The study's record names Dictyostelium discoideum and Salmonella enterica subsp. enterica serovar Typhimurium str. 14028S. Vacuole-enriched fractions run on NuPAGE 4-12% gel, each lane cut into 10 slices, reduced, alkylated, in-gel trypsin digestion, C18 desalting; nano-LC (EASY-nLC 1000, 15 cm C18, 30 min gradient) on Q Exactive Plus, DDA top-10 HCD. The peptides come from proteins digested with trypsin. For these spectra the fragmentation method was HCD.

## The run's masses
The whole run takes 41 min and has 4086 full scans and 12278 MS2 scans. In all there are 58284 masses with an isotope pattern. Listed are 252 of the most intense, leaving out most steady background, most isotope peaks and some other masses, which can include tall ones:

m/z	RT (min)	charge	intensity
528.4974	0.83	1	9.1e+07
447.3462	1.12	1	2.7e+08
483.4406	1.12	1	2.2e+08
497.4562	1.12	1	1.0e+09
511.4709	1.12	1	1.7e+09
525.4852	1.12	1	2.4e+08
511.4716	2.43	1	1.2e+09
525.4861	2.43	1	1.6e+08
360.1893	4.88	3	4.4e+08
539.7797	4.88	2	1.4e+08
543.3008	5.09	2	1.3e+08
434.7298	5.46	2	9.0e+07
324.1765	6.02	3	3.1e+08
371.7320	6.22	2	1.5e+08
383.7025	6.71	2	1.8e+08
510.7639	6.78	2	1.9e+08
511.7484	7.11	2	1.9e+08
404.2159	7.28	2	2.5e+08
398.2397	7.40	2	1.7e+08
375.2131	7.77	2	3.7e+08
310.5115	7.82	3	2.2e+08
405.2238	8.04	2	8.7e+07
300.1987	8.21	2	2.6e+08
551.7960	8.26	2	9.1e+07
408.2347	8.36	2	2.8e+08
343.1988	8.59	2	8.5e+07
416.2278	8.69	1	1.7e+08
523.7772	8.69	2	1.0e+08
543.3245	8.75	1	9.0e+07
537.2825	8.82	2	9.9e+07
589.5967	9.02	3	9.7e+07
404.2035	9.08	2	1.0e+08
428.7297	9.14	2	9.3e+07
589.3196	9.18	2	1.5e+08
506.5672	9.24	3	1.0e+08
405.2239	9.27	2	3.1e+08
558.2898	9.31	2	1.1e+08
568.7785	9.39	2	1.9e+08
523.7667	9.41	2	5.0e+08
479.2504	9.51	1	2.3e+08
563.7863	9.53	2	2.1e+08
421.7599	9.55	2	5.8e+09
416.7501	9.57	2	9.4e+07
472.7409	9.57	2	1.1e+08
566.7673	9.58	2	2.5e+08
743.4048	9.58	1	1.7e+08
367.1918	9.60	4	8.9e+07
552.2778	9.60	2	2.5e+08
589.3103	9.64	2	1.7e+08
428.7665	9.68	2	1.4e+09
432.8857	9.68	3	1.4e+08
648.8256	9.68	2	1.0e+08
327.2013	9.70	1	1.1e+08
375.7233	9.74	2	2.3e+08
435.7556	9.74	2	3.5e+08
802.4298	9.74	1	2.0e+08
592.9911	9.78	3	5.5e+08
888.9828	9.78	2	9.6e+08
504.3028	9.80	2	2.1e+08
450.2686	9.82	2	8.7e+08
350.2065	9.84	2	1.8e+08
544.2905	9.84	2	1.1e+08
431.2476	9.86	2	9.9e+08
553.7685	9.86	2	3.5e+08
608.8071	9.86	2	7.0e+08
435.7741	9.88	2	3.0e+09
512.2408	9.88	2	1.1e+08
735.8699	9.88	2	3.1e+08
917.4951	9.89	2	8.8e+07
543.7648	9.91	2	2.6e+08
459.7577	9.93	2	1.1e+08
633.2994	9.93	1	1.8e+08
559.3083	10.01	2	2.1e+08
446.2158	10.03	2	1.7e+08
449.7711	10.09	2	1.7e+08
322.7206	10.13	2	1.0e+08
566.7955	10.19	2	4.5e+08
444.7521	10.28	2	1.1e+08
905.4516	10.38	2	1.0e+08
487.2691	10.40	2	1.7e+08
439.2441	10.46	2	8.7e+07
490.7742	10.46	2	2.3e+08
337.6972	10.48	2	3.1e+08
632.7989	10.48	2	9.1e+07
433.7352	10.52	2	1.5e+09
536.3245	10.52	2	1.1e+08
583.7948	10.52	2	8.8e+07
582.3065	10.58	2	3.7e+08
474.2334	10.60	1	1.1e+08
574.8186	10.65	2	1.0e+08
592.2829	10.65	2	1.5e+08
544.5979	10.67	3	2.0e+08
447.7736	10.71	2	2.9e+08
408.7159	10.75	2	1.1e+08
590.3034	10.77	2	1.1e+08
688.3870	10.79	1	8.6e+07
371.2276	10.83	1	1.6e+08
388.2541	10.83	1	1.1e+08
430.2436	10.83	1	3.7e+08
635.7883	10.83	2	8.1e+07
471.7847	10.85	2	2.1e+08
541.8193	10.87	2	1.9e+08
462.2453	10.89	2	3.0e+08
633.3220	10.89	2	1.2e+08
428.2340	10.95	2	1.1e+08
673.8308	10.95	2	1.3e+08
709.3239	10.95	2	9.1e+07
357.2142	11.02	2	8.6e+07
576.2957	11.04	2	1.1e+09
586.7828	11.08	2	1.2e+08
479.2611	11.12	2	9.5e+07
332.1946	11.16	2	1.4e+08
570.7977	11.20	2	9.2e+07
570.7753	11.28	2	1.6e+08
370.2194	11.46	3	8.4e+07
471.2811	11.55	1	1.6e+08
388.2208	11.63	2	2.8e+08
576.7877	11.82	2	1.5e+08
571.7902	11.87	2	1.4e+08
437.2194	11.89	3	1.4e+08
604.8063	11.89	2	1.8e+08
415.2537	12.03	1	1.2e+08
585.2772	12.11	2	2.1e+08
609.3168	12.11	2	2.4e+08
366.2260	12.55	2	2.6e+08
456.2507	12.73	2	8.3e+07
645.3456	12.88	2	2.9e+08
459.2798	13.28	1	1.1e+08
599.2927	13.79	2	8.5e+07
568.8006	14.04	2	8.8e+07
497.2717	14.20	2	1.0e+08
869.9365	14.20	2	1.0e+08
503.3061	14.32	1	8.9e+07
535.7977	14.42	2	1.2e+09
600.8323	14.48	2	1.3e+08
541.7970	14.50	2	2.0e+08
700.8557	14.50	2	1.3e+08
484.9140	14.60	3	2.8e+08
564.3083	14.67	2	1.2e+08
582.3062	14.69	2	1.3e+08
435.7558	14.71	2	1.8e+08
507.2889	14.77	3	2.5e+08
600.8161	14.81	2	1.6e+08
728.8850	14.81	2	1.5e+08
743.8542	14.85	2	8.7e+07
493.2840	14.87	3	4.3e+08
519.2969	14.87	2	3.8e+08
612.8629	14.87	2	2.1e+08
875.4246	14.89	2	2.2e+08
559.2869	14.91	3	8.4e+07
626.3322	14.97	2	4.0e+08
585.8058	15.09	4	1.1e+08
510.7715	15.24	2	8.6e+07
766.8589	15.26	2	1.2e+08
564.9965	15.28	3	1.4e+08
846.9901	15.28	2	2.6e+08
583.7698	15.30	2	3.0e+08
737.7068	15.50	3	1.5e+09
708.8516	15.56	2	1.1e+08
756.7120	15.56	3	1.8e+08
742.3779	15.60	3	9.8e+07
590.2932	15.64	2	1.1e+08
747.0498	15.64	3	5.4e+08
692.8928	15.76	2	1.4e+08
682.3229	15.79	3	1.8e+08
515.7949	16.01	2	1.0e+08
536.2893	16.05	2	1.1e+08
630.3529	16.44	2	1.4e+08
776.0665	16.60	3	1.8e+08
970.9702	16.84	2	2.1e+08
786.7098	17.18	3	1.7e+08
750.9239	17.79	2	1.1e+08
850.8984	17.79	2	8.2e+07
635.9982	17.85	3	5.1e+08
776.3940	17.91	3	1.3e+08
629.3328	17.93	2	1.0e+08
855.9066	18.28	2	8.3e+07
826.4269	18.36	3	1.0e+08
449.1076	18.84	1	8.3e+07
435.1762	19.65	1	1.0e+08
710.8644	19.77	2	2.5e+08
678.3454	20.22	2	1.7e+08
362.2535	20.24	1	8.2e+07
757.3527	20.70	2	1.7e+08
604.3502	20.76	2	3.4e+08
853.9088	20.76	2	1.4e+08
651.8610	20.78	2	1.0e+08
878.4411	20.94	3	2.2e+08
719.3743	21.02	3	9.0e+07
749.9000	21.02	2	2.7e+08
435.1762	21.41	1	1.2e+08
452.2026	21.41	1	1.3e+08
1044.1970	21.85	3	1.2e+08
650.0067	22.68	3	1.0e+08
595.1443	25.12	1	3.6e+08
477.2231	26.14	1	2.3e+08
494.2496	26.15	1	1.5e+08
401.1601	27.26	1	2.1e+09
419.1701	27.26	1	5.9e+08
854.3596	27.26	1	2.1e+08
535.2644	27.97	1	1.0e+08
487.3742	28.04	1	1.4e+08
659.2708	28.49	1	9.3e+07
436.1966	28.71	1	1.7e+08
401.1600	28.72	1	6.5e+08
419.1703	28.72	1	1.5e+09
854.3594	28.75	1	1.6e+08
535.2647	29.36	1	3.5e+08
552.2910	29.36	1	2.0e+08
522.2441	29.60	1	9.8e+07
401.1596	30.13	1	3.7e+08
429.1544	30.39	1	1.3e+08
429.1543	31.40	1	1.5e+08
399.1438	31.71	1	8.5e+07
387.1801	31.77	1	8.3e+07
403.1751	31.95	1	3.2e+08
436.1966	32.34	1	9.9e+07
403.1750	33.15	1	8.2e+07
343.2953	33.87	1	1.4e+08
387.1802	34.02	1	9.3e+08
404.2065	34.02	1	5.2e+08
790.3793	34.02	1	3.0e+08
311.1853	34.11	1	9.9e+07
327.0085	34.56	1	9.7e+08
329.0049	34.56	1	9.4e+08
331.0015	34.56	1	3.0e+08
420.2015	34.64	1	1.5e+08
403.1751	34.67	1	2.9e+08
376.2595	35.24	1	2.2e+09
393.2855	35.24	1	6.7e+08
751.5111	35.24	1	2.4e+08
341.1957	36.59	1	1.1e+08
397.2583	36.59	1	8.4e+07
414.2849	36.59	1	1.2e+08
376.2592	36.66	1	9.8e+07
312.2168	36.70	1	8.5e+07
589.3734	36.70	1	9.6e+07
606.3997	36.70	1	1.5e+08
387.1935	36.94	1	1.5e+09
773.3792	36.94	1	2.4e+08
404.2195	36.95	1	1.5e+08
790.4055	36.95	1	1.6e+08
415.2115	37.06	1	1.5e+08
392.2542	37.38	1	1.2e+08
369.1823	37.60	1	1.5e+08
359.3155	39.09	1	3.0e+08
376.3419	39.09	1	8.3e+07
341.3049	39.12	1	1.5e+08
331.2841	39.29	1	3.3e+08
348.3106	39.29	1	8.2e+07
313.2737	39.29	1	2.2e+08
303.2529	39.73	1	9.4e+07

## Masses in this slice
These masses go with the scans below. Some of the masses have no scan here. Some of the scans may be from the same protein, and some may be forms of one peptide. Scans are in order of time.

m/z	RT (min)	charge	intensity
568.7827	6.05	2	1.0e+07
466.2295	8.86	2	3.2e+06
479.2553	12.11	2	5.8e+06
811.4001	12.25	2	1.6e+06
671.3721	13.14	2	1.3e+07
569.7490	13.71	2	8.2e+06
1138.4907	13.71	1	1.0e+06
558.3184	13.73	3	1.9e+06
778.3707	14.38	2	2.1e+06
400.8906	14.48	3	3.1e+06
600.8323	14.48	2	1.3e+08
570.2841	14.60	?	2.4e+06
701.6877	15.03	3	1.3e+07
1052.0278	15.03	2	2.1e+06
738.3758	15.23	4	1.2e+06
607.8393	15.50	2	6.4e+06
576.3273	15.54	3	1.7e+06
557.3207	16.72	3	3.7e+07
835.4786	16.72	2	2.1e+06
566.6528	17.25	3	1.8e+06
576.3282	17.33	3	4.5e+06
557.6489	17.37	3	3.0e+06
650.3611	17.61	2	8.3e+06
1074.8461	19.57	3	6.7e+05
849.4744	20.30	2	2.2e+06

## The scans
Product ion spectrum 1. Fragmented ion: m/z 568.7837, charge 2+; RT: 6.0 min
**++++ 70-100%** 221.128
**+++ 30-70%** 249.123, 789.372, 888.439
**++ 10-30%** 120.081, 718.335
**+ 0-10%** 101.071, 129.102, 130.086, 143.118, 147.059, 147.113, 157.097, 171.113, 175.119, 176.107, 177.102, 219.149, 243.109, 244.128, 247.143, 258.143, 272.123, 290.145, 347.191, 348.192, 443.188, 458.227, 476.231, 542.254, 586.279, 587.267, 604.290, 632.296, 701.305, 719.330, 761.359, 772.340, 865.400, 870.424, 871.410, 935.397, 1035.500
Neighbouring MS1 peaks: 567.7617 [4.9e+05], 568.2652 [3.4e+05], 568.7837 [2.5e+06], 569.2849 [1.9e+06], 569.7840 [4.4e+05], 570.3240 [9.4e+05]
Likeliest peptide: TFVANQEAEK
Confidence: 99%
Source protein: Calreticulin (crtA, Q23858)
Ions assigned:
mz,ion
147.113,y(1)
347.191,y(3)
476.231,y(4)
604.290,y(5)
718.335,y(6)
789.372,y(7)
888.439,y(8)
1035.500,y(9)
249.123,b(2)
348.192,b(3)
129.102,y(1)-H2O
130.086,y(1)-NH3
258.143,y(2)-H2O
458.227,y(4)-H2O
586.279,y(5)-H2O
587.267,y(5)-NH3
701.305,y(6)-NH3
772.340,y(7)-NH3
870.424,y(8)-H2O
871.410,y(8)-NH3
221.128,a(2)
143.118,internal-VA-CO
171.113,internal-VA
219.149,internal-FV-CO
243.109,internal-NQ
247.143,internal-FV
443.188,internal-ANQE
101.071,imm. Q
120.081,imm. F

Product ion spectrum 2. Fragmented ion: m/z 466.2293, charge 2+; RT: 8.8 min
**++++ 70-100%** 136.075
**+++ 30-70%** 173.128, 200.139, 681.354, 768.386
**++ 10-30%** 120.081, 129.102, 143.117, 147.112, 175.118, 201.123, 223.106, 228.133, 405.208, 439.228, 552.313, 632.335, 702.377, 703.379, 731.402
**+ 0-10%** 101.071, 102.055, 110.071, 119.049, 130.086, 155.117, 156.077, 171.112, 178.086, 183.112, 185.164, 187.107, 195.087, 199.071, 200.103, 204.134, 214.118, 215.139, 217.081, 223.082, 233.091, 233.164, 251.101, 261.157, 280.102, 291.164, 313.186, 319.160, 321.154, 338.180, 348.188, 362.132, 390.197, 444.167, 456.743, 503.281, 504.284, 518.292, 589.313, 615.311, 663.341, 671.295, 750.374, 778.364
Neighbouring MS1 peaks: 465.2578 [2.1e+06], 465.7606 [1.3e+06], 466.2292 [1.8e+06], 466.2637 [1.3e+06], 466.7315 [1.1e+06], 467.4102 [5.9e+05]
Likeliest peptide: YSELTYR
Confidence: 99%
Source protein: Eukaryotic translation initiation factor 2 subunit 2 (eif2s2, Q54T27)
Ions assigned:
mz,ion
175.118,y(1)
338.180,y(2)
439.228,y(3)
552.313,y(4)
681.354,y(5)
768.386,y(6)
251.101,b(2)
321.154,y(2)-NH3
663.341,y(5)-H2O
750.374,y(6)-H2O
233.091,b(2)-H2O
362.132,b(3)-H2O
223.106,a(2)
199.071,internal-SE-H2O
215.139,internal-LT
217.081,internal-SE
102.055,imm. E
136.075,imm. Y

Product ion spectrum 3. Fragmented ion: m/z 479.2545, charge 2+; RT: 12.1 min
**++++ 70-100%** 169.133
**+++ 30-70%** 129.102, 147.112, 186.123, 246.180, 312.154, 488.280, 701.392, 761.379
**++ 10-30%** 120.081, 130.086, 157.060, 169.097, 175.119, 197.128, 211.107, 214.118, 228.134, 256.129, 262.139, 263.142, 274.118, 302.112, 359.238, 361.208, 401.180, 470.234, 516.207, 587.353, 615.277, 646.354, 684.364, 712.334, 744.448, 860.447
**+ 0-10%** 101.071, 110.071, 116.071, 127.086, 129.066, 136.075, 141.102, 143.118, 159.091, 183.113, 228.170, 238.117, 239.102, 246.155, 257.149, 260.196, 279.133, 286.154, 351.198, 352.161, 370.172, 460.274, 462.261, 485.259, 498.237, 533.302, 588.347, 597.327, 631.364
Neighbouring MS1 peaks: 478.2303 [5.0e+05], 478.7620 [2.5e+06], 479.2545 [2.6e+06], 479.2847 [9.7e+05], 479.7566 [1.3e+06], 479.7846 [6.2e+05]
Likeliest peptide: PVDWVDVK
Confidence: 99%
Source protein: Calreticulin (crtA, Q23858)
Ions assigned:
mz,ion
147.112,y(1)
246.180,y(2)
361.208,y(3)
460.274,y(4)
646.354,y(5)
761.379,y(6)
860.447,y(7)
197.128,b(2)
312.154,b(3)
498.237,b(4)
712.334,b(6)
129.102,y(1)-H2O
130.086,y(1)-NH3
228.170,y(2)-H2O
169.133,a(2)
401.180,internal-VDW
516.207,internal-DWVD
159.091,imm. W

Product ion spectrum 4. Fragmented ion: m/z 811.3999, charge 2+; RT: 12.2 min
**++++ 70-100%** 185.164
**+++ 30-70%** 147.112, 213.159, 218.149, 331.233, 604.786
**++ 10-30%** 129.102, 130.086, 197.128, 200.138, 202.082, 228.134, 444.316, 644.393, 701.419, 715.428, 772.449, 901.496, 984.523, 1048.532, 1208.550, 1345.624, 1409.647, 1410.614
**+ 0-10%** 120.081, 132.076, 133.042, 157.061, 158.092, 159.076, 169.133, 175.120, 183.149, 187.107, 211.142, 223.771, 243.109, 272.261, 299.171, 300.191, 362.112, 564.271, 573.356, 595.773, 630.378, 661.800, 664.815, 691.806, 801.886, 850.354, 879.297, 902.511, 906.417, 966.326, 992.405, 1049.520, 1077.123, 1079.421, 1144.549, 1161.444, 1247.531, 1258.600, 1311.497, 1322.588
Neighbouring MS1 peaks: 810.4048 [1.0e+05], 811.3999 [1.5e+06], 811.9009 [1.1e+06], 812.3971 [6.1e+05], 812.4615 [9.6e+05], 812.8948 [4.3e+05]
Likeliest peptide: IVSNC[+57.0215]M[+15.9949]EAAE[+57.0215]ILAK
Confidence: 75%
Not ruled out: IVSNC[+57.0215]M[+15.9949]E[+57.0215]AAEILAK (prob. 10%)
Source protein: Pyruvate dehydrogenase E1 component subunit beta, mitochondrial (pdhB, Q86HX0)
Ions assigned, assuming the first:
mz,ion
147.112,y(1)
218.149,y(2)
331.233,y(3)
444.316,y(4)
630.378,y(5)
701.419,y(6)
772.449,y(7)
901.496,y(8)
1048.532,y(9)
1208.550,y(10)
604.786,y(10)++
1322.588,y(11)
661.800,y(11)++
1409.647,y(12)
213.159,b(2)
300.191,b(3)
850.354,b(7)
992.405,b(9)
129.102,y(1)-H2O
130.086,y(1)-NH3
200.138,y(2)-H2O
595.773,y(10)-H2O++
1258.600,y(11)-CH4SO
1161.444,b(10)-NH3
185.164,a(2)
187.107,internal-VS
202.082,internal-SN
362.112,internal-SNC[+57.0215]
133.042,imm. C(cam)

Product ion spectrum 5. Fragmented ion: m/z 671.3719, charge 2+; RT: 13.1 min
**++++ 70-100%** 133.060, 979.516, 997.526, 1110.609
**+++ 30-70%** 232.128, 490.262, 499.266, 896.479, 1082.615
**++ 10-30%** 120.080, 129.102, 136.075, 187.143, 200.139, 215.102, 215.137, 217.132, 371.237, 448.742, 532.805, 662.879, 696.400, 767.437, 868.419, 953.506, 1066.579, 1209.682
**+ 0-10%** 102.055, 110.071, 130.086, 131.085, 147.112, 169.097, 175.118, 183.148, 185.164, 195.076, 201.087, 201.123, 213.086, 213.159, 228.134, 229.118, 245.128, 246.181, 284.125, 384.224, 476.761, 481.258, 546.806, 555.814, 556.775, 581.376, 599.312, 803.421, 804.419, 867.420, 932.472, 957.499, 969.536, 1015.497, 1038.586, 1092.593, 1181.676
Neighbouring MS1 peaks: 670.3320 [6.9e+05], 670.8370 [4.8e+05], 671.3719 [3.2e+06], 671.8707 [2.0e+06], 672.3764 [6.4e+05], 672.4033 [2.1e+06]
Likeliest peptide: TIRPIDAETIVN
Confidence: 99%
Source protein: Pyruvate dehydrogenase E1 component subunit beta, mitochondrial (pdhB, Q86HX0)
Ions assigned:
mz,ion
133.060,y(1)
232.128,y(2)
215.137,b(2)
371.237,b(3)
581.376,b(5)
696.400,b(6)
767.437,b(7)
384.224,b(7)++
896.479,b(8)
448.742,b(8)++
997.526,b(9)
499.266,b(9)++
1110.609,b(10)
555.814,b(10)++
1209.682,b(11)
215.102,y(2)-NH3
979.516,b(9)-H2O
490.262,b(9)-H2O++
1092.593,b(10)-H2O
546.806,b(10)-H2O++
187.143,a(2)
969.536,a(9)
1082.615,a(10)
1181.676,a(11)
185.164,internal-IV-CO
201.087,internal-AE
201.123,internal-ID-CO
213.159,internal-IV
229.118,internal-ID
102.055,imm. E

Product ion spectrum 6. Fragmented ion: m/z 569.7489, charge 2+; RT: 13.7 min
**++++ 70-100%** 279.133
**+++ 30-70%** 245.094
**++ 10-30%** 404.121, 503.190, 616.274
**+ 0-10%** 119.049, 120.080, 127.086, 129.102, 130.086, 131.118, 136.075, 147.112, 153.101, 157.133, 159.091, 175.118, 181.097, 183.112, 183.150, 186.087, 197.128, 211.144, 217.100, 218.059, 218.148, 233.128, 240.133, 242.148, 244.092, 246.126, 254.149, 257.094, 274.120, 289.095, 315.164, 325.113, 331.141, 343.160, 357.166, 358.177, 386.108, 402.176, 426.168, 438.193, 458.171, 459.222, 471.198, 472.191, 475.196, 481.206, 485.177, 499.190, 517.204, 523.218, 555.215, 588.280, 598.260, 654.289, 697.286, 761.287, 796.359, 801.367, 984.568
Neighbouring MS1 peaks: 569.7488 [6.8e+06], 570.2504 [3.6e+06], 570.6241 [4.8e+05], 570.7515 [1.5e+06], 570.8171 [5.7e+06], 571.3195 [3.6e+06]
Likeliest peptide: IC[+57.0215]GADVPM[+15.9949]PY
Confidence: 99%
Source protein: Pyruvate dehydrogenase E1 component subunit beta, mitochondrial (pdhB, Q86HX0)
Ions assigned:
mz,ion
279.133,y(2)
426.168,y(3)
523.218,y(4)
274.120,b(2)
331.141,b(3)
402.176,b(4)
517.204,b(5)
616.274,b(6)
459.222,y(4)-CH4SO
801.367,y(8)-CH4SO
499.190,b(5)-H2O
598.260,b(6)-H2O
796.359,b(8)-CH4SO
246.126,a(2)
588.280,a(6)
197.128,internal-VP
217.100,internal-PM[+15.9949]-CO
218.059,internal-C[+57.0215]G
244.092,internal-GAD
245.094,internal-PM[+15.9949]
289.095,internal-C[+57.0215]GA
343.160,internal-GADV
404.121,internal-C[+57.0215]GAD
136.075,imm. Y

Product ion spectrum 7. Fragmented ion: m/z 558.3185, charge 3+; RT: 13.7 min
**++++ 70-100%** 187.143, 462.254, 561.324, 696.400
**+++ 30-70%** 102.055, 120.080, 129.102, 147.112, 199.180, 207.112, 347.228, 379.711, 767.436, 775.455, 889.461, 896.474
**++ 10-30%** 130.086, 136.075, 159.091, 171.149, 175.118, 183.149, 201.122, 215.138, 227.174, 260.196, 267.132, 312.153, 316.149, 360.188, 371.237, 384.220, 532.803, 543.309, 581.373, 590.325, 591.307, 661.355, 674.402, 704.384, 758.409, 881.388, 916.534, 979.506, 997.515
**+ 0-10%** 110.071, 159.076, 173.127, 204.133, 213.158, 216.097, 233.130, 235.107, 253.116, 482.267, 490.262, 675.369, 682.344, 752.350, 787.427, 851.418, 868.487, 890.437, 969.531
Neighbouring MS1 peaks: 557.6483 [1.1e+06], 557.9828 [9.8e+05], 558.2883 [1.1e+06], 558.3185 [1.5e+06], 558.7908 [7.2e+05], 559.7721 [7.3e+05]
Likeliest peptide: TIRPIDAETIVN[+0.9840]SLK picked at isotope +2
Confidence: 90%
Source protein: Pyruvate dehydrogenase E1 component subunit beta, mitochondrial (pdhB, Q86HX0)
Ions assigned:
mz,ion
147.112,y(1)
260.196,y(2)
347.228,y(3)
462.254,y(4)
561.324,y(5)
674.402,y(6)
775.455,y(7)
215.138,b(2)
371.237,b(3)
581.373,b(5)
696.400,b(6)
767.436,b(7)
384.220,b(7)++
896.474,b(8)
997.515,b(9)
129.102,y(1)-H2O
130.086,y(1)-NH3
543.309,y(5)-H2O
379.711,y(7)-NH3++
979.506,b(9)-H2O
490.262,b(9)-H2O++
187.143,a(2)
868.487,a(8)
969.531,a(9)
173.127,internal-SL-CO
201.122,internal-SL
213.158,internal-IV
316.149,internal-N[+0.9840]SL
482.267,internal-RPID
102.055,imm. E

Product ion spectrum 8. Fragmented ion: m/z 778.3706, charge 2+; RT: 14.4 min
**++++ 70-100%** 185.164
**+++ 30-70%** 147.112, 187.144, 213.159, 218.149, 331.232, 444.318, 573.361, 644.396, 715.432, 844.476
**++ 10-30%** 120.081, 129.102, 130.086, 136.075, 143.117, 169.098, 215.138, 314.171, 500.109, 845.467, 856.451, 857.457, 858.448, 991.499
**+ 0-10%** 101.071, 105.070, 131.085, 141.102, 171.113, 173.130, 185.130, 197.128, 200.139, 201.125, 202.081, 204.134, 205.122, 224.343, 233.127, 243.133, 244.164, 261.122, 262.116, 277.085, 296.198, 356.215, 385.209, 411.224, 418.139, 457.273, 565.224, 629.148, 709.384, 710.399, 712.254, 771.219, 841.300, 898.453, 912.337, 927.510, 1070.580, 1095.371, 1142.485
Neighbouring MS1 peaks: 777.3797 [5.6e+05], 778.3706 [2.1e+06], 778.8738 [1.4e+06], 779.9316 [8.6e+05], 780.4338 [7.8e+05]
Likeliest peptide: IVSNC[+47.9847]M[+15.9949]EAAEILAK
Confidence: 90%
Source protein: Pyruvate dehydrogenase E1 component subunit beta, mitochondrial (pdhB, Q86HX0)
Ions assigned:
mz,ion
147.112,y(1)
218.149,y(2)
331.232,y(3)
444.318,y(4)
573.361,y(5)
644.396,y(6)
715.432,y(7)
844.476,y(8)
991.499,y(9)
1142.485,y(10)
213.159,b(2)
565.224,b(5)
712.254,b(6)
841.300,b(7)
912.337,b(8)
129.102,y(1)-H2O
130.086,y(1)-NH3
200.139,y(2)-H2O
201.125,y(2)-NH3
927.510,y(9)-CH4SO
185.164,a(2)
202.081,internal-SN
215.138,internal-EI-CO
243.133,internal-EI
277.085,internal-M[+15.9949]E
314.171,internal-AEI
356.215,internal-EIL
385.209,internal-AAEI
500.109,internal-SNC[+47.9847]M[+15.9949]

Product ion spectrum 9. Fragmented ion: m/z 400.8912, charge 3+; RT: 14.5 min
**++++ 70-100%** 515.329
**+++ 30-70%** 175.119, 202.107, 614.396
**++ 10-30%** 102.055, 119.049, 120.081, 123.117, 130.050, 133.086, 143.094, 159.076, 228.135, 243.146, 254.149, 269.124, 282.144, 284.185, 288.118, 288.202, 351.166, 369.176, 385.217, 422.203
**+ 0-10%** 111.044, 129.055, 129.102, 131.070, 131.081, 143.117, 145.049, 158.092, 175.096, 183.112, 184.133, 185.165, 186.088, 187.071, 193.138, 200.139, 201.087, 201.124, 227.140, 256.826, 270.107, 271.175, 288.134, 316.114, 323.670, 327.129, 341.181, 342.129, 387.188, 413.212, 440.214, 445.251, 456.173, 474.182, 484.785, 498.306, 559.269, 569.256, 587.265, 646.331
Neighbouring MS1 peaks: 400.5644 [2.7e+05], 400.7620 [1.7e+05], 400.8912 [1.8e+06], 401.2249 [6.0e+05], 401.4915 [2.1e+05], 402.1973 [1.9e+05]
Likeliest peptide: EGISAEVINLR
Confidence: 99%
Source protein: Pyruvate dehydrogenase E1 component subunit beta, mitochondrial (pdhB, Q86HX0)
Ions assigned:
mz,ion
175.119,y(1)
288.202,y(2)
515.329,y(4)
614.396,y(5)
187.071,b(2)
387.188,b(4)
587.265,b(6)
158.092,y(1)-NH3
271.175,y(2)-NH3
385.217,y(3)-NH3
498.306,y(4)-NH3
282.144,b(3)-H2O
369.176,b(4)-H2O
440.214,b(5)-H2O
569.256,b(6)-H2O
102.055,a(1)
159.076,a(2)
559.269,a(6)
270.107,internal-SAE-H2O
288.118,internal-SAE

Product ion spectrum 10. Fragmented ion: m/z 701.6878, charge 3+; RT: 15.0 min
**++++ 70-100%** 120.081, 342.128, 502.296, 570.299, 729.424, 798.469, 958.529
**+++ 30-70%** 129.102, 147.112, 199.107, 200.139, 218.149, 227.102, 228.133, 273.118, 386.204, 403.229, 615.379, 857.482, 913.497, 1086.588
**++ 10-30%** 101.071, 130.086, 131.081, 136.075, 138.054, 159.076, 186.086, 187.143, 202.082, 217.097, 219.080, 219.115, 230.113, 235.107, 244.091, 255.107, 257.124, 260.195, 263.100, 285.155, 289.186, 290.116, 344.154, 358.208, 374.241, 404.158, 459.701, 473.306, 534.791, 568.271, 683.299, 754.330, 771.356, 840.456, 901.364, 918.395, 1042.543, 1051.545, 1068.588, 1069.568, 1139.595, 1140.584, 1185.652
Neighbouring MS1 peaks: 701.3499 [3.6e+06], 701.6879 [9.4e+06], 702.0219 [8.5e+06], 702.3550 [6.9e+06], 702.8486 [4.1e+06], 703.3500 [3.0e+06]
Likeliest peptide: ASNLENAAM[+15.9949]VQTQNIVNAAK
Confidence: 99%
Source protein: Pyruvate dehydrogenase E1 component subunit beta, mitochondrial (pdhB, Q86HX0)
Ions assigned:
mz,ion
147.112,y(1)
218.149,y(2)
289.186,y(3)
403.229,y(4)
502.296,y(5)
615.379,y(6)
729.424,y(7)
857.482,y(8)
958.529,y(9)
1086.588,y(10)
1185.652,y(11)
159.076,b(2)
273.118,b(3)
386.204,b(4)
771.356,b(8)
918.395,b(9)
129.102,y(1)-H2O
130.086,y(1)-NH3
200.139,y(2)-H2O
840.456,y(8)-NH3
1069.568,y(10)-NH3
534.791,y(10)-H2O++
255.107,b(3)-H2O
683.299,b(7)-NH3
754.330,b(8)-NH3
901.364,b(9)-NH3
131.081,a(2)
358.208,a(4)
186.086,internal-NA
202.082,internal-SN
219.080,internal-AM[+15.9949]
228.133,internal-NL
230.113,internal-QT
244.091,internal-EN
257.124,internal-NAA
285.155,internal-VNA
290.116,internal-AAM[+15.9949]
344.154,internal-TQN
404.158,internal-NAAM[+15.9949]
101.071,imm. Q

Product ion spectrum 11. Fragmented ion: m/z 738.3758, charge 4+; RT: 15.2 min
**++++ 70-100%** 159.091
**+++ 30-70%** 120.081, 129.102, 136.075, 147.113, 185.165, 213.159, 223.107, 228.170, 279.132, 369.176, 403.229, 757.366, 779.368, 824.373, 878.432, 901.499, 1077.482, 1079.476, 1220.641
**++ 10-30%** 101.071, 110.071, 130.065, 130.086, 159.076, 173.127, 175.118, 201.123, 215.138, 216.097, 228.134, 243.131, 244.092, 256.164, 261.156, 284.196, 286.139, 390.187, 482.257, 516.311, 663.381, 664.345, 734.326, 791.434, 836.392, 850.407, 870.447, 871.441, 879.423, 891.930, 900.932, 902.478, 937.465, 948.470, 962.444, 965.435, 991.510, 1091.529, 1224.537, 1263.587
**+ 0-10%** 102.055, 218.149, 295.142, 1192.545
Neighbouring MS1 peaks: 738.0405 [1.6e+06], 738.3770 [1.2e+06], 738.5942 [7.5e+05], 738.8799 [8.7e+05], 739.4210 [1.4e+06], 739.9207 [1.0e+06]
Likeliest peptide: EINKVETDQLTHQYTLVISPDNTYK picked at isotope +1
Confidence: 90%
Source protein: Calreticulin (crtA, Q23858)
Ions assigned:
mz,ion
147.113,y(1)
369.176,y(6)++
824.373,y(7)
937.465,y(8)
243.131,b(2)
850.407,b(14)++
900.932,b(15)++
129.102,y(1)-H2O
130.086,y(1)-NH3
891.930,b(15)-H2O++
948.470,b(16)-H2O++
102.055,a(1)
215.138,a(2)
101.071,imm. Q
110.071,imm. H
136.075,imm. Y

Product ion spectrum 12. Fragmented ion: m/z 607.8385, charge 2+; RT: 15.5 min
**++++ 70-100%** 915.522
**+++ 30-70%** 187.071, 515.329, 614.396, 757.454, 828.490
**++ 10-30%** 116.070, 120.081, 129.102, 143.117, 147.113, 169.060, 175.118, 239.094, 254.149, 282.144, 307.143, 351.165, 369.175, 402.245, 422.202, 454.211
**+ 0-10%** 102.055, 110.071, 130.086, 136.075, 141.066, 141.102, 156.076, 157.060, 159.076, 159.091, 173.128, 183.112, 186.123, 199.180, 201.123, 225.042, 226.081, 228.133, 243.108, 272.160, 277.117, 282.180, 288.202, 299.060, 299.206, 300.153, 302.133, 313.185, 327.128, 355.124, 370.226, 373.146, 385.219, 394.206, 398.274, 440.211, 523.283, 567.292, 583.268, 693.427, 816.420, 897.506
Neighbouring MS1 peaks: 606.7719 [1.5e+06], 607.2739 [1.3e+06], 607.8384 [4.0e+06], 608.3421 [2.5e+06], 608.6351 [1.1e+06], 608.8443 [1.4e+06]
Relative to scan 9, this peptide measures about 14.01 Da heavier. Shared peaks include scan 9's b(2), y(1), y(2), y(4) and y(5).
Likeliest peptide: EGISAE[+14.0157]VINLR
Confidence: 90%
Source protein: Pyruvate dehydrogenase E1 component subunit beta, mitochondrial (pdhB, Q86HX0)
Ions assigned:
mz,ion
175.118,y(1)
288.202,y(2)
402.245,y(3)
515.329,y(4)
614.396,y(5)
757.454,y(6)
828.490,y(7)
915.522,y(8)
187.071,b(2)
300.153,b(3)
385.219,y(3)-NH3
370.226,y(6)-H2O++
897.506,y(8)-H2O
169.060,b(2)-H2O
282.144,b(3)-H2O
369.175,b(4)-H2O
440.211,b(5)-H2O
583.268,b(6)-H2O
102.055,a(1)
159.076,a(2)
272.160,a(3)
173.128,internal-IS-CO
183.112,internal-IS-H2O
201.123,internal-IS
228.133,internal-IN
302.133,internal-SAE[+14.0157]

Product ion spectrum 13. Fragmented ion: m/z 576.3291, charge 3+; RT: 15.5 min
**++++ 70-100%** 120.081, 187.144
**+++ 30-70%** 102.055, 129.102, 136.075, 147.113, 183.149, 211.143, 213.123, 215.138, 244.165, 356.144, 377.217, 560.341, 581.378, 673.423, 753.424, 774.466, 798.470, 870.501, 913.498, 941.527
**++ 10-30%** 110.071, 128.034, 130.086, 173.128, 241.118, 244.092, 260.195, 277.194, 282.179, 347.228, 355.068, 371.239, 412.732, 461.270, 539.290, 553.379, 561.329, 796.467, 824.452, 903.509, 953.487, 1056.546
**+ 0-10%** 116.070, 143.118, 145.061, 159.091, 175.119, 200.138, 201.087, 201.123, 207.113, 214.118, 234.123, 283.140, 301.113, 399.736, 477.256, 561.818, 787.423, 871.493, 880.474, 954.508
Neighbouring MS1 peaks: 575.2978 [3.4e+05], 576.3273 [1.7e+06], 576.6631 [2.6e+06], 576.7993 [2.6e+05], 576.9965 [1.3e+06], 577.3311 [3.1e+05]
Against scan 5, the neutral mass is about 385.24 Da heavier. The peaks in common include scan 5's b(2), b(3) and b(5).
Likeliest peptide: TIRPID[+57.0215]AETIVNSLK
Confidence: 90%
Source protein: Pyruvate dehydrogenase E1 component subunit beta, mitochondrial (pdhB, Q86HX0)
Ions assigned:
mz,ion
147.113,y(1)
260.195,y(2)
347.228,y(3)
461.270,y(4)
560.341,y(5)
673.423,y(6)
774.466,y(7)
903.509,y(8)
215.138,b(2)
371.239,b(3)
581.378,b(5)
753.424,b(6)
377.217,b(6)++
824.452,b(7)
412.732,b(7)++
953.487,b(8)
477.256,b(8)++
129.102,y(1)-H2O
130.086,y(1)-NH3
187.144,a(2)
553.379,a(5)
796.467,a(7)
539.290,internal-RPID[+57.0215]
102.055,imm. E

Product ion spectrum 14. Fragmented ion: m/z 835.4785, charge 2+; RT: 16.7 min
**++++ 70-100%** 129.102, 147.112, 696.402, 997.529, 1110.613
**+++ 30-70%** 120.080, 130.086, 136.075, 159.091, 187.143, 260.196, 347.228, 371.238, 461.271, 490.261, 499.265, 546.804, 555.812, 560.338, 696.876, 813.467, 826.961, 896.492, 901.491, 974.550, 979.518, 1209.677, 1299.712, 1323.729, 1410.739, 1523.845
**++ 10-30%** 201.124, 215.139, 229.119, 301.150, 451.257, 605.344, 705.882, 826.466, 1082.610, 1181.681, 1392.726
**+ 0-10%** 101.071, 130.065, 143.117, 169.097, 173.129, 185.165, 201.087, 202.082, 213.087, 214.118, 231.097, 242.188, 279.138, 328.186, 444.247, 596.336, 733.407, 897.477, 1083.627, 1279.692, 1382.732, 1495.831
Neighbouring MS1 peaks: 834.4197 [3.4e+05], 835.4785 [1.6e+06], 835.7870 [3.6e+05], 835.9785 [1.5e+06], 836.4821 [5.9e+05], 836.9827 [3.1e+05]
Compared with scan 13, the neutral mass is about 57.02 Da lighter. The peaks in common include scan 13's b(2), b(3), y(1), y(2), y(3), y(4) and y(5). Moved by the same mass: scan 13's b(6) to 696.402.
Likeliest peptide: TIRPIDAETIVNSLK
Confidence: 99%
Source protein: Pyruvate dehydrogenase E1 component subunit beta, mitochondrial (pdhB, Q86HX0)
Ions assigned:
mz,ion
147.112,y(1)
260.196,y(2)
347.228,y(3)
461.271,y(4)
560.338,y(5)
974.550,y(9)
1299.712,y(12)
215.139,b(2)
371.238,b(3)
696.402,b(6)
896.492,b(8)
997.529,b(9)
499.265,b(9)++
1110.613,b(10)
555.812,b(10)++
1209.677,b(11)
605.344,b(11)++
1323.729,b(12)
705.882,b(13)++
1523.845,b(14)
129.102,y(1)-H2O
130.086,y(1)-NH3
242.188,y(2)-H2O
444.247,y(4)-NH3
979.518,b(9)-H2O
490.261,b(9)-H2O++
546.804,b(10)-H2O++
596.336,b(11)-H2O++
696.876,b(13)-H2O++
187.143,a(2)
1181.681,a(11)
826.466,precursor-H2O++
826.961,precursor-NH3++
173.129,internal-SL-CO
201.087,internal-AE
201.124,internal-SL
202.082,internal-NS
213.087,internal-ET-H2O
214.118,internal-VN
229.119,internal-ID
231.097,internal-ET
301.150,internal-VNS

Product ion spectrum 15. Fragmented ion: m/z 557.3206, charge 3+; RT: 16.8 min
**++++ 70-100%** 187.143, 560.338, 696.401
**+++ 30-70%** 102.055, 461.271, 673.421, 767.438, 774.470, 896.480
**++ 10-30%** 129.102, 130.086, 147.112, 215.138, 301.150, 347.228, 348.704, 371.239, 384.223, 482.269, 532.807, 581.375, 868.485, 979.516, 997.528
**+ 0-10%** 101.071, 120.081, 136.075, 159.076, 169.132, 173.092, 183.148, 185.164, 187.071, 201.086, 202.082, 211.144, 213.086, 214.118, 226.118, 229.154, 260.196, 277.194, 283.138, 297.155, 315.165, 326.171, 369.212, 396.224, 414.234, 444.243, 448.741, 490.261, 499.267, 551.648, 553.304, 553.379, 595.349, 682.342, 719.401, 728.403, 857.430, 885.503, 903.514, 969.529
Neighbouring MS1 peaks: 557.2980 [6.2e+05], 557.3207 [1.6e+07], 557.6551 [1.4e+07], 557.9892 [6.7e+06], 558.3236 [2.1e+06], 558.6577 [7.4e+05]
The same neutral mass as scan 14, in a different charge state and at about the same time. Shared peaks include scan 14's b(8), b(9), b(9)++, y(1), y(2), y(3), y(4) and y(5).
Likeliest peptide: TIRPIDAETIVNSLK
Confidence: 99%
Source protein: Pyruvate dehydrogenase E1 component subunit beta, mitochondrial (pdhB, Q86HX0)
Ions assigned:
mz,ion
147.112,y(1)
260.196,y(2)
347.228,y(3)
461.271,y(4)
560.338,y(5)
673.421,y(6)
774.470,y(7)
903.514,y(8)
728.403,y(13)++
215.138,b(2)
371.239,b(3)
581.375,b(5)
696.401,b(6)
348.704,b(6)++
767.438,b(7)
384.223,b(7)++
896.480,b(8)
448.741,b(8)++
997.528,b(9)
499.267,b(9)++
129.102,y(1)-H2O
130.086,y(1)-NH3
444.243,y(4)-NH3
885.503,y(8)-H2O
719.401,y(13)-H2O++
979.516,b(9)-H2O
490.261,b(9)-H2O++
187.143,a(2)
553.379,a(5)
868.485,a(8)
969.529,a(9)
551.648,precursor-NH3+++
159.076,internal-DA-CO
173.092,internal-AE-CO
183.148,internal-PI-CO
187.071,internal-DA
201.086,internal-AE
202.082,internal-NS
211.144,internal-PI
214.118,internal-VN
283.138,internal-VNS-H2O
297.155,internal-NSL-H2O
301.150,internal-VNS
315.165,internal-NSL
326.171,internal-PID
414.234,internal-IVNS
482.269,internal-RPID
102.055,imm. E

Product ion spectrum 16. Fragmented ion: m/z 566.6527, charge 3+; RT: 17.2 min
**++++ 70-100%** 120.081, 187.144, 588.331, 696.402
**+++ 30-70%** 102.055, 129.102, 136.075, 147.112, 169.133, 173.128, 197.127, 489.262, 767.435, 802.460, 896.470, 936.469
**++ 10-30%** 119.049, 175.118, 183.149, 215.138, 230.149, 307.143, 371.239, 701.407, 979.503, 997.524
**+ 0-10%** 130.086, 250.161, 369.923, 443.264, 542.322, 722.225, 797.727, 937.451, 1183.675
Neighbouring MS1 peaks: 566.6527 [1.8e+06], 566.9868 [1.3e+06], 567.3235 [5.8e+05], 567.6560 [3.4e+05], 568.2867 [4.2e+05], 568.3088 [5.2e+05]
Relative to scan 14, this peptide measures about 27.99 Da heavier. The peaks in common include that scan's b(2), b(3), b(6), b(9) and y(1). Shifted by that mass: scan 14's y(4) to 489.262, y(5) to 588.331.
Likeliest peptide: TIRPIDAETIVNS[+27.9949]LK
Confidence: 85%
Source protein: Pyruvate dehydrogenase E1 component subunit beta, mitochondrial (pdhB, Q86HX0)
Ions assigned:
mz,ion
147.112,y(1)
489.262,y(4)
588.331,y(5)
701.407,y(6)
802.460,y(7)
215.138,b(2)
371.239,b(3)
696.402,b(6)
767.435,b(7)
896.470,b(8)
997.524,b(9)
129.102,y(1)-H2O
130.086,y(1)-NH3
197.127,b(2)-H2O
979.503,b(9)-H2O
187.144,a(2)
102.055,imm. E

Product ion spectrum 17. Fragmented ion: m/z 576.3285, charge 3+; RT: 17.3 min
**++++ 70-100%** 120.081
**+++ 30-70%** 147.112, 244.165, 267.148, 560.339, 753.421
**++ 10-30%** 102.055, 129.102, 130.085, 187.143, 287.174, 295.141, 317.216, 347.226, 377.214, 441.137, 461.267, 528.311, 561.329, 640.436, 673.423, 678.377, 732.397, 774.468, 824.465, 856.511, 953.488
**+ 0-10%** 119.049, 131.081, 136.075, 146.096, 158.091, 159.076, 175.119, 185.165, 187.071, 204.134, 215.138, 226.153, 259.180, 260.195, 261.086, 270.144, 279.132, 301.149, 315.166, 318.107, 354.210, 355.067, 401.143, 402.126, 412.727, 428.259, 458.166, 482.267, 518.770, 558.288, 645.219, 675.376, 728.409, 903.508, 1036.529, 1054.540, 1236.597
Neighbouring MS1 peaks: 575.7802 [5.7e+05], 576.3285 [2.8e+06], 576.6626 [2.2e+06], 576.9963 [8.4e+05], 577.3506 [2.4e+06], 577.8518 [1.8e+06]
Same precursor as scan 13, but 2 min later. A modification may sit on another residue here, which would move the fragments between the two sites. The peaks in common include that scan's y(1), y(2), y(3), y(4), y(5), y(6), y(7) and y(8).
Likeliest peptide: [+57.0215]-TIRPIDAETIVNSLK
Confidence: 75%
Source protein: Pyruvate dehydrogenase E1 component subunit beta, mitochondrial (pdhB, Q86HX0), if the peptide is right
Ions assigned:
mz,ion
147.112,y(1)
260.195,y(2)
347.226,y(3)
461.267,y(4)
560.339,y(5)
673.423,y(6)
774.468,y(7)
903.508,y(8)
728.409,y(13)++
159.076,b(1)
428.259,b(3)
753.421,b(6)
377.214,b(6)++
824.465,b(7)
412.727,b(7)++
953.488,b(8)
1054.540,b(9)
129.102,y(1)-H2O
130.085,y(1)-NH3
1036.529,b(9)-H2O
518.770,b(9)-H2O++
131.081,a(1)
244.165,a(2)
187.071,internal-DA
187.143,internal-TI-CO
215.138,internal-TI
301.149,internal-VNS
315.166,internal-NSL
482.267,internal-RPID
102.055,imm. E

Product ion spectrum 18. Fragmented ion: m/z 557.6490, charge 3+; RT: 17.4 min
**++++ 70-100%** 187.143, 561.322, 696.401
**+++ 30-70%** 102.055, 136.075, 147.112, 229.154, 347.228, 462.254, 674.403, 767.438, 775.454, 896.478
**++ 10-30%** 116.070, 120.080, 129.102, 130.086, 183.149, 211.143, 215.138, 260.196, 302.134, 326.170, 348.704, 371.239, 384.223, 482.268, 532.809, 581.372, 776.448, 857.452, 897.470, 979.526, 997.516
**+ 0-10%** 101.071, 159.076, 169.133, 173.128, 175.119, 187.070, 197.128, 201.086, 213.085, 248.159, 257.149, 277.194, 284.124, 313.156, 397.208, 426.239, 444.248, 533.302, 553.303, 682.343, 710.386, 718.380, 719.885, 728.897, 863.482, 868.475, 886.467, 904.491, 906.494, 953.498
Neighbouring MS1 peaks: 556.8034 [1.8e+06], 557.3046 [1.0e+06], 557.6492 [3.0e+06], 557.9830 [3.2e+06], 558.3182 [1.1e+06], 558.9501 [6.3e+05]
Against scan 14, the neutral mass is about 0.98 Da heavier. Shared peaks include scan 14's b(2), b(3), b(6), b(8), y(1), y(2) and y(3). Moved by the same mass: that scan's y(4) to 462.254, y(5) to 561.322.
Likeliest peptide: TIRPIDAETIVN[+0.9840]SLK
Confidence: 99%
Source protein: Pyruvate dehydrogenase E1 component subunit beta, mitochondrial (pdhB, Q86HX0)
Ions assigned:
mz,ion
147.112,y(1)
260.196,y(2)
347.228,y(3)
462.254,y(4)
561.322,y(5)
674.403,y(6)
775.454,y(7)
904.491,y(8)
728.897,y(13)++
215.138,b(2)
371.239,b(3)
581.372,b(5)
696.401,b(6)
348.704,b(6)++
767.438,b(7)
384.223,b(7)++
896.478,b(8)
129.102,y(1)-H2O
130.086,y(1)-NH3
444.248,y(4)-H2O
197.128,b(2)-H2O
979.526,b(9)-H2O
187.143,a(2)
159.076,internal-DA-CO
183.149,internal-PI-CO
187.070,internal-DA
201.086,internal-AE
211.143,internal-PI
284.124,internal-AET-H2O
302.134,internal-AET
326.170,internal-PID
397.208,internal-PIDA
482.268,internal-RPID
102.055,imm. E

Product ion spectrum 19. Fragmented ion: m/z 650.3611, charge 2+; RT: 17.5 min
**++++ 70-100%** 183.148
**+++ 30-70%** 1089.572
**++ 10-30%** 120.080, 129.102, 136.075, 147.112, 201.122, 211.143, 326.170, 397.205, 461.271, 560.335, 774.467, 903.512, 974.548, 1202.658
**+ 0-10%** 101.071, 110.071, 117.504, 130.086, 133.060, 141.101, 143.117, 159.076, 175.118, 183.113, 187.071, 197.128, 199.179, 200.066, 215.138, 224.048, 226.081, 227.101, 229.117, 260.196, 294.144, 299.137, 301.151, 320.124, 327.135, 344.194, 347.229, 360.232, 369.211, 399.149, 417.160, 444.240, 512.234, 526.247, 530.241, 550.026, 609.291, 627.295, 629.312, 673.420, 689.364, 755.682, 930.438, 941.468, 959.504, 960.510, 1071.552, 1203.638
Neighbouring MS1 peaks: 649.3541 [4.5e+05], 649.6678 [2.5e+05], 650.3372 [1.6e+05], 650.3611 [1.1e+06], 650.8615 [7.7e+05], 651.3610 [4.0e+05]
Relative to scan 15, this peptide measures about 370.23 Da lighter. Shared peaks include that scan's y(1), y(2), y(3), y(4), y(5), y(6), y(7) and y(8). Moved by the same mass: scan 15's b(5) to 211.143 (b(2) here), b(6) to 326.170 (b(3) here), b(7) to 397.205 (b(4) here), b(8) to 526.247 (b(5) here), b(9) to 627.295 (b(6) here).
Likeliest peptide: PIDAETIVNSLK
Confidence: 99%
Source protein: Pyruvate dehydrogenase E1 component subunit beta, mitochondrial (pdhB, Q86HX0)
Ions assigned:
mz,ion
147.112,y(1)
260.196,y(2)
347.229,y(3)
461.271,y(4)
560.335,y(5)
673.420,y(6)
774.467,y(7)
903.512,y(8)
974.548,y(9)
1089.572,y(10)
1202.658,y(11)
211.143,b(2)
326.170,b(3)
397.205,b(4)
526.247,b(5)
627.295,b(6)
129.102,y(1)-H2O
130.086,y(1)-NH3
444.240,y(4)-NH3
1071.552,y(10)-H2O
609.291,b(6)-H2O
183.148,a(2)
369.211,a(4)
159.076,internal-DA-CO
183.113,internal-SL-H2O
187.071,internal-DA
197.128,internal-TI-H2O
201.122,internal-SL
215.138,internal-TI
229.117,internal-ID
301.151,internal-VNS
417.160,internal-DAET

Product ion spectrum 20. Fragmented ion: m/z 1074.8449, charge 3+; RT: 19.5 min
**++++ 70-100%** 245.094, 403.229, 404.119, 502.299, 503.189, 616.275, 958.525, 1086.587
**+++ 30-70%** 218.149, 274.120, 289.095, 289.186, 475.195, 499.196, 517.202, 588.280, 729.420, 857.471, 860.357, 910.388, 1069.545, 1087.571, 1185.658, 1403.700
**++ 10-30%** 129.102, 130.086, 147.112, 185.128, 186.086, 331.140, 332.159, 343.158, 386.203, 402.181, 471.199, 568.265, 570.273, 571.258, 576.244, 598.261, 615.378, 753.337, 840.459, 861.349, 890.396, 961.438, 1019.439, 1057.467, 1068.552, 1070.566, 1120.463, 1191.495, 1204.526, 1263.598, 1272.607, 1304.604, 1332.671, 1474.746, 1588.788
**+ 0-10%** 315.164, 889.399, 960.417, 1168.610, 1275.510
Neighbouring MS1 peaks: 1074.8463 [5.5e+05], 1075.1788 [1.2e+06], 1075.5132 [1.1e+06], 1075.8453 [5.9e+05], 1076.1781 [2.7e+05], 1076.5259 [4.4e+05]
Against scan 10, the neutral mass is about 1119.47 Da heavier. Recurring here: that scan's y(4), y(5), y(6), y(7), y(8), y(9), y(10) and y(11).
Likeliest peptide: IC[+57.0215]GADVPM[+15.9949]PYASNLENAAM[+15.9949]VQTQNIVNAAK
Confidence: 99%
Source protein: Pyruvate dehydrogenase E1 component subunit beta, mitochondrial (pdhB, Q86HX0)
Ions assigned:
mz,ion
147.112,y(1)
218.149,y(2)
289.186,y(3)
403.229,y(4)
502.299,y(5)
615.378,y(6)
729.420,y(7)
857.471,y(8)
958.525,y(9)
1086.587,y(10)
1185.658,y(11)
1332.671,y(12)
1403.700,y(13)
1474.746,y(14)
1588.788,y(15)
274.120,b(2)
331.140,b(3)
402.181,b(4)
517.202,b(5)
616.275,b(6)
860.357,b(8)
1120.463,b(10)
1191.495,b(11)
129.102,y(1)-H2O
130.086,y(1)-NH3
386.203,y(4)-NH3
840.459,y(8)-NH3
1068.552,y(10)-H2O
1069.545,y(10)-NH3
1168.610,y(11)-NH3
499.196,b(5)-H2O
598.261,b(6)-H2O
588.280,a(6)
186.086,internal-NA
245.094,internal-PM[+15.9949]
289.095,internal-C[+57.0215]GA
315.164,internal-SNL
332.159,internal-PYA
343.158,internal-GADV
404.119,internal-C[+57.0215]GAD
576.244,internal-PM[+15.9949]PYA

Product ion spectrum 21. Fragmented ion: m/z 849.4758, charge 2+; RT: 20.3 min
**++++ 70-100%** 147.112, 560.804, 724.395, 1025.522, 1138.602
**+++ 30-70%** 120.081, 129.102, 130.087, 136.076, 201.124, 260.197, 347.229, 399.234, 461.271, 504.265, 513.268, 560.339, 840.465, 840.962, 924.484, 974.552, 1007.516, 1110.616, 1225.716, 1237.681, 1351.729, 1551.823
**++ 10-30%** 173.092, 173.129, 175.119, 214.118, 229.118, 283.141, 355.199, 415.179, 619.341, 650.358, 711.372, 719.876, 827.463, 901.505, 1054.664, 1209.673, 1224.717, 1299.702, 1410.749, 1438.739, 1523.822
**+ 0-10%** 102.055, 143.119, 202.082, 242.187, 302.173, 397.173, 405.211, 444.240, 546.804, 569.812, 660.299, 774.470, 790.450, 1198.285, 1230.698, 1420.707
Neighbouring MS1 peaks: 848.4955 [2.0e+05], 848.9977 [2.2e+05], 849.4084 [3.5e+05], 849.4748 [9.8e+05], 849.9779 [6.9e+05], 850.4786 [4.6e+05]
Against scan 14, the neutral mass is about 27.99 Da heavier. Shared peaks include that scan's y(1), y(2), y(3), y(4), y(5), y(9) and y(12). Shifted by that mass, divided by the ion's charge: that scan's b(3) to 399.234, b(6) to 724.395, b(8) to 924.484, b(9) to 1025.522, b(9)++ to 513.268.
Likeliest peptide: [+27.9949]-TIRPIDAETIVNSLK
Confidence: 70%
Not ruled out: T[+27.9949]IRPIDAETIVNSLK (prob. 15%)
Source protein: Pyruvate dehydrogenase E1 component subunit beta, mitochondrial (pdhB, Q86HX0), if the peptide is right
Ions assigned, assuming the first:
mz,ion
147.112,y(1)
260.197,y(2)
347.229,y(3)
461.271,y(4)
560.339,y(5)
774.470,y(7)
974.552,y(9)
1299.702,y(12)
650.358,y(12)++
399.234,b(3)
724.395,b(6)
924.484,b(8)
1025.522,b(9)
513.268,b(9)++
1138.602,b(10)
569.812,b(10)++
1237.681,b(11)
619.341,b(11)++
1351.729,b(12)
1438.739,b(13)
719.876,b(13)++
1551.823,b(14)
129.102,y(1)-H2O
130.087,y(1)-NH3
242.187,y(2)-H2O
444.240,y(4)-NH3
1007.516,b(9)-H2O
504.265,b(9)-H2O++
560.804,b(10)-H2O++
711.372,b(13)-NH3++
102.055,a(1)
1110.616,a(10)
1209.673,a(11)
1410.749,a(13)
840.465,precursor-H2O++
840.962,precursor-NH3++
173.129,internal-SL-CO
201.124,internal-SL
202.082,internal-NS
214.118,internal-VN
229.118,internal-ID

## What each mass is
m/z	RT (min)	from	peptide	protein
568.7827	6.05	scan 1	TFVANQEAEK	crtA
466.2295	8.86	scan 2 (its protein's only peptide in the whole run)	YSELTYR	eif2s2 (rests on one peptide)
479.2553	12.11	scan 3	PVDWVDVK	crtA
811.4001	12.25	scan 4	IVSNC[+57.0215]M[+15.9949]EAAE[+57.0215]ILAK (site uncertain)	pdhB
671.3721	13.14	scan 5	TIRPIDAETIVN	pdhB
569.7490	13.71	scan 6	IC[+57.0215]GADVPM[+15.9949]PY	pdhB
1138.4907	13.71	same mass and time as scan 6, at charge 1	IC[+57.0215]GADVPM[+15.9949]PY	pdhB
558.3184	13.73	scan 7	TIRPIDAETIVN[+0.9840]SLK picked at isotope +2	pdhB
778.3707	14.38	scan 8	IVSNC[+47.9847]M[+15.9949]EAAEILAK	pdhB
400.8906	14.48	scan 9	EGISAEVINLR	pdhB
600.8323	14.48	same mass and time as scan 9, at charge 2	EGISAEVINLR	pdhB
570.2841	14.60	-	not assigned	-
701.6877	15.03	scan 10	ASNLENAAM[+15.9949]VQTQNIVNAAK	pdhB
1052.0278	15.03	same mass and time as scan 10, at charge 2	ASNLENAAM[+15.9949]VQTQNIVNAAK	pdhB
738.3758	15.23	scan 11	EINKVETDQLTHQYTLVISPDNTYK picked at isotope +1	crtA
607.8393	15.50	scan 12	EGISAE[+14.0157]VINLR	pdhB
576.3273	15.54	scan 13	TIRPID[+57.0215]AETIVNSLK	pdhB
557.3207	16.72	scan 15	TIRPIDAETIVNSLK	pdhB
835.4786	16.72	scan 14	TIRPIDAETIVNSLK	pdhB
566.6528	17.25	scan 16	TIRPIDAETIVNS[+27.9949]LK	pdhB
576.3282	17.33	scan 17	[+57.0215]-TIRPIDAETIVNSLK (uncertain)	pdhB, if the peptide is right
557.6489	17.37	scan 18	TIRPIDAETIVN[+0.9840]SLK	pdhB
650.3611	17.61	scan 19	PIDAETIVNSLK	pdhB
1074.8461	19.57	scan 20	IC[+57.0215]GADVPM[+15.9949]PYASNLENAAM[+15.9949]VQTQNIVNAAK	pdhB
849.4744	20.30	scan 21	[+27.9949]-TIRPIDAETIVNSLK (uncertain)	pdhB, if the peptide is right

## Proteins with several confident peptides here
- Scans 1, 3 and 11: 3 peptides of Calreticulin (crtA, Q23858). These scans cover residues 159-183, 216-223 and 347-356 of its 424 residues.
- Scans 4, 5, 6, 7, 8, 9, 10, 12, 13, 14, 15, 16, 18, 19 and 20: 8 peptides of Pyruvate dehydrogenase E1 component subunit beta, mitochondrial (pdhB, Q86HX0). These scans cover residues 241-280 and 320-349 of its 356 residues. Scans 17 and 21 may belong here too.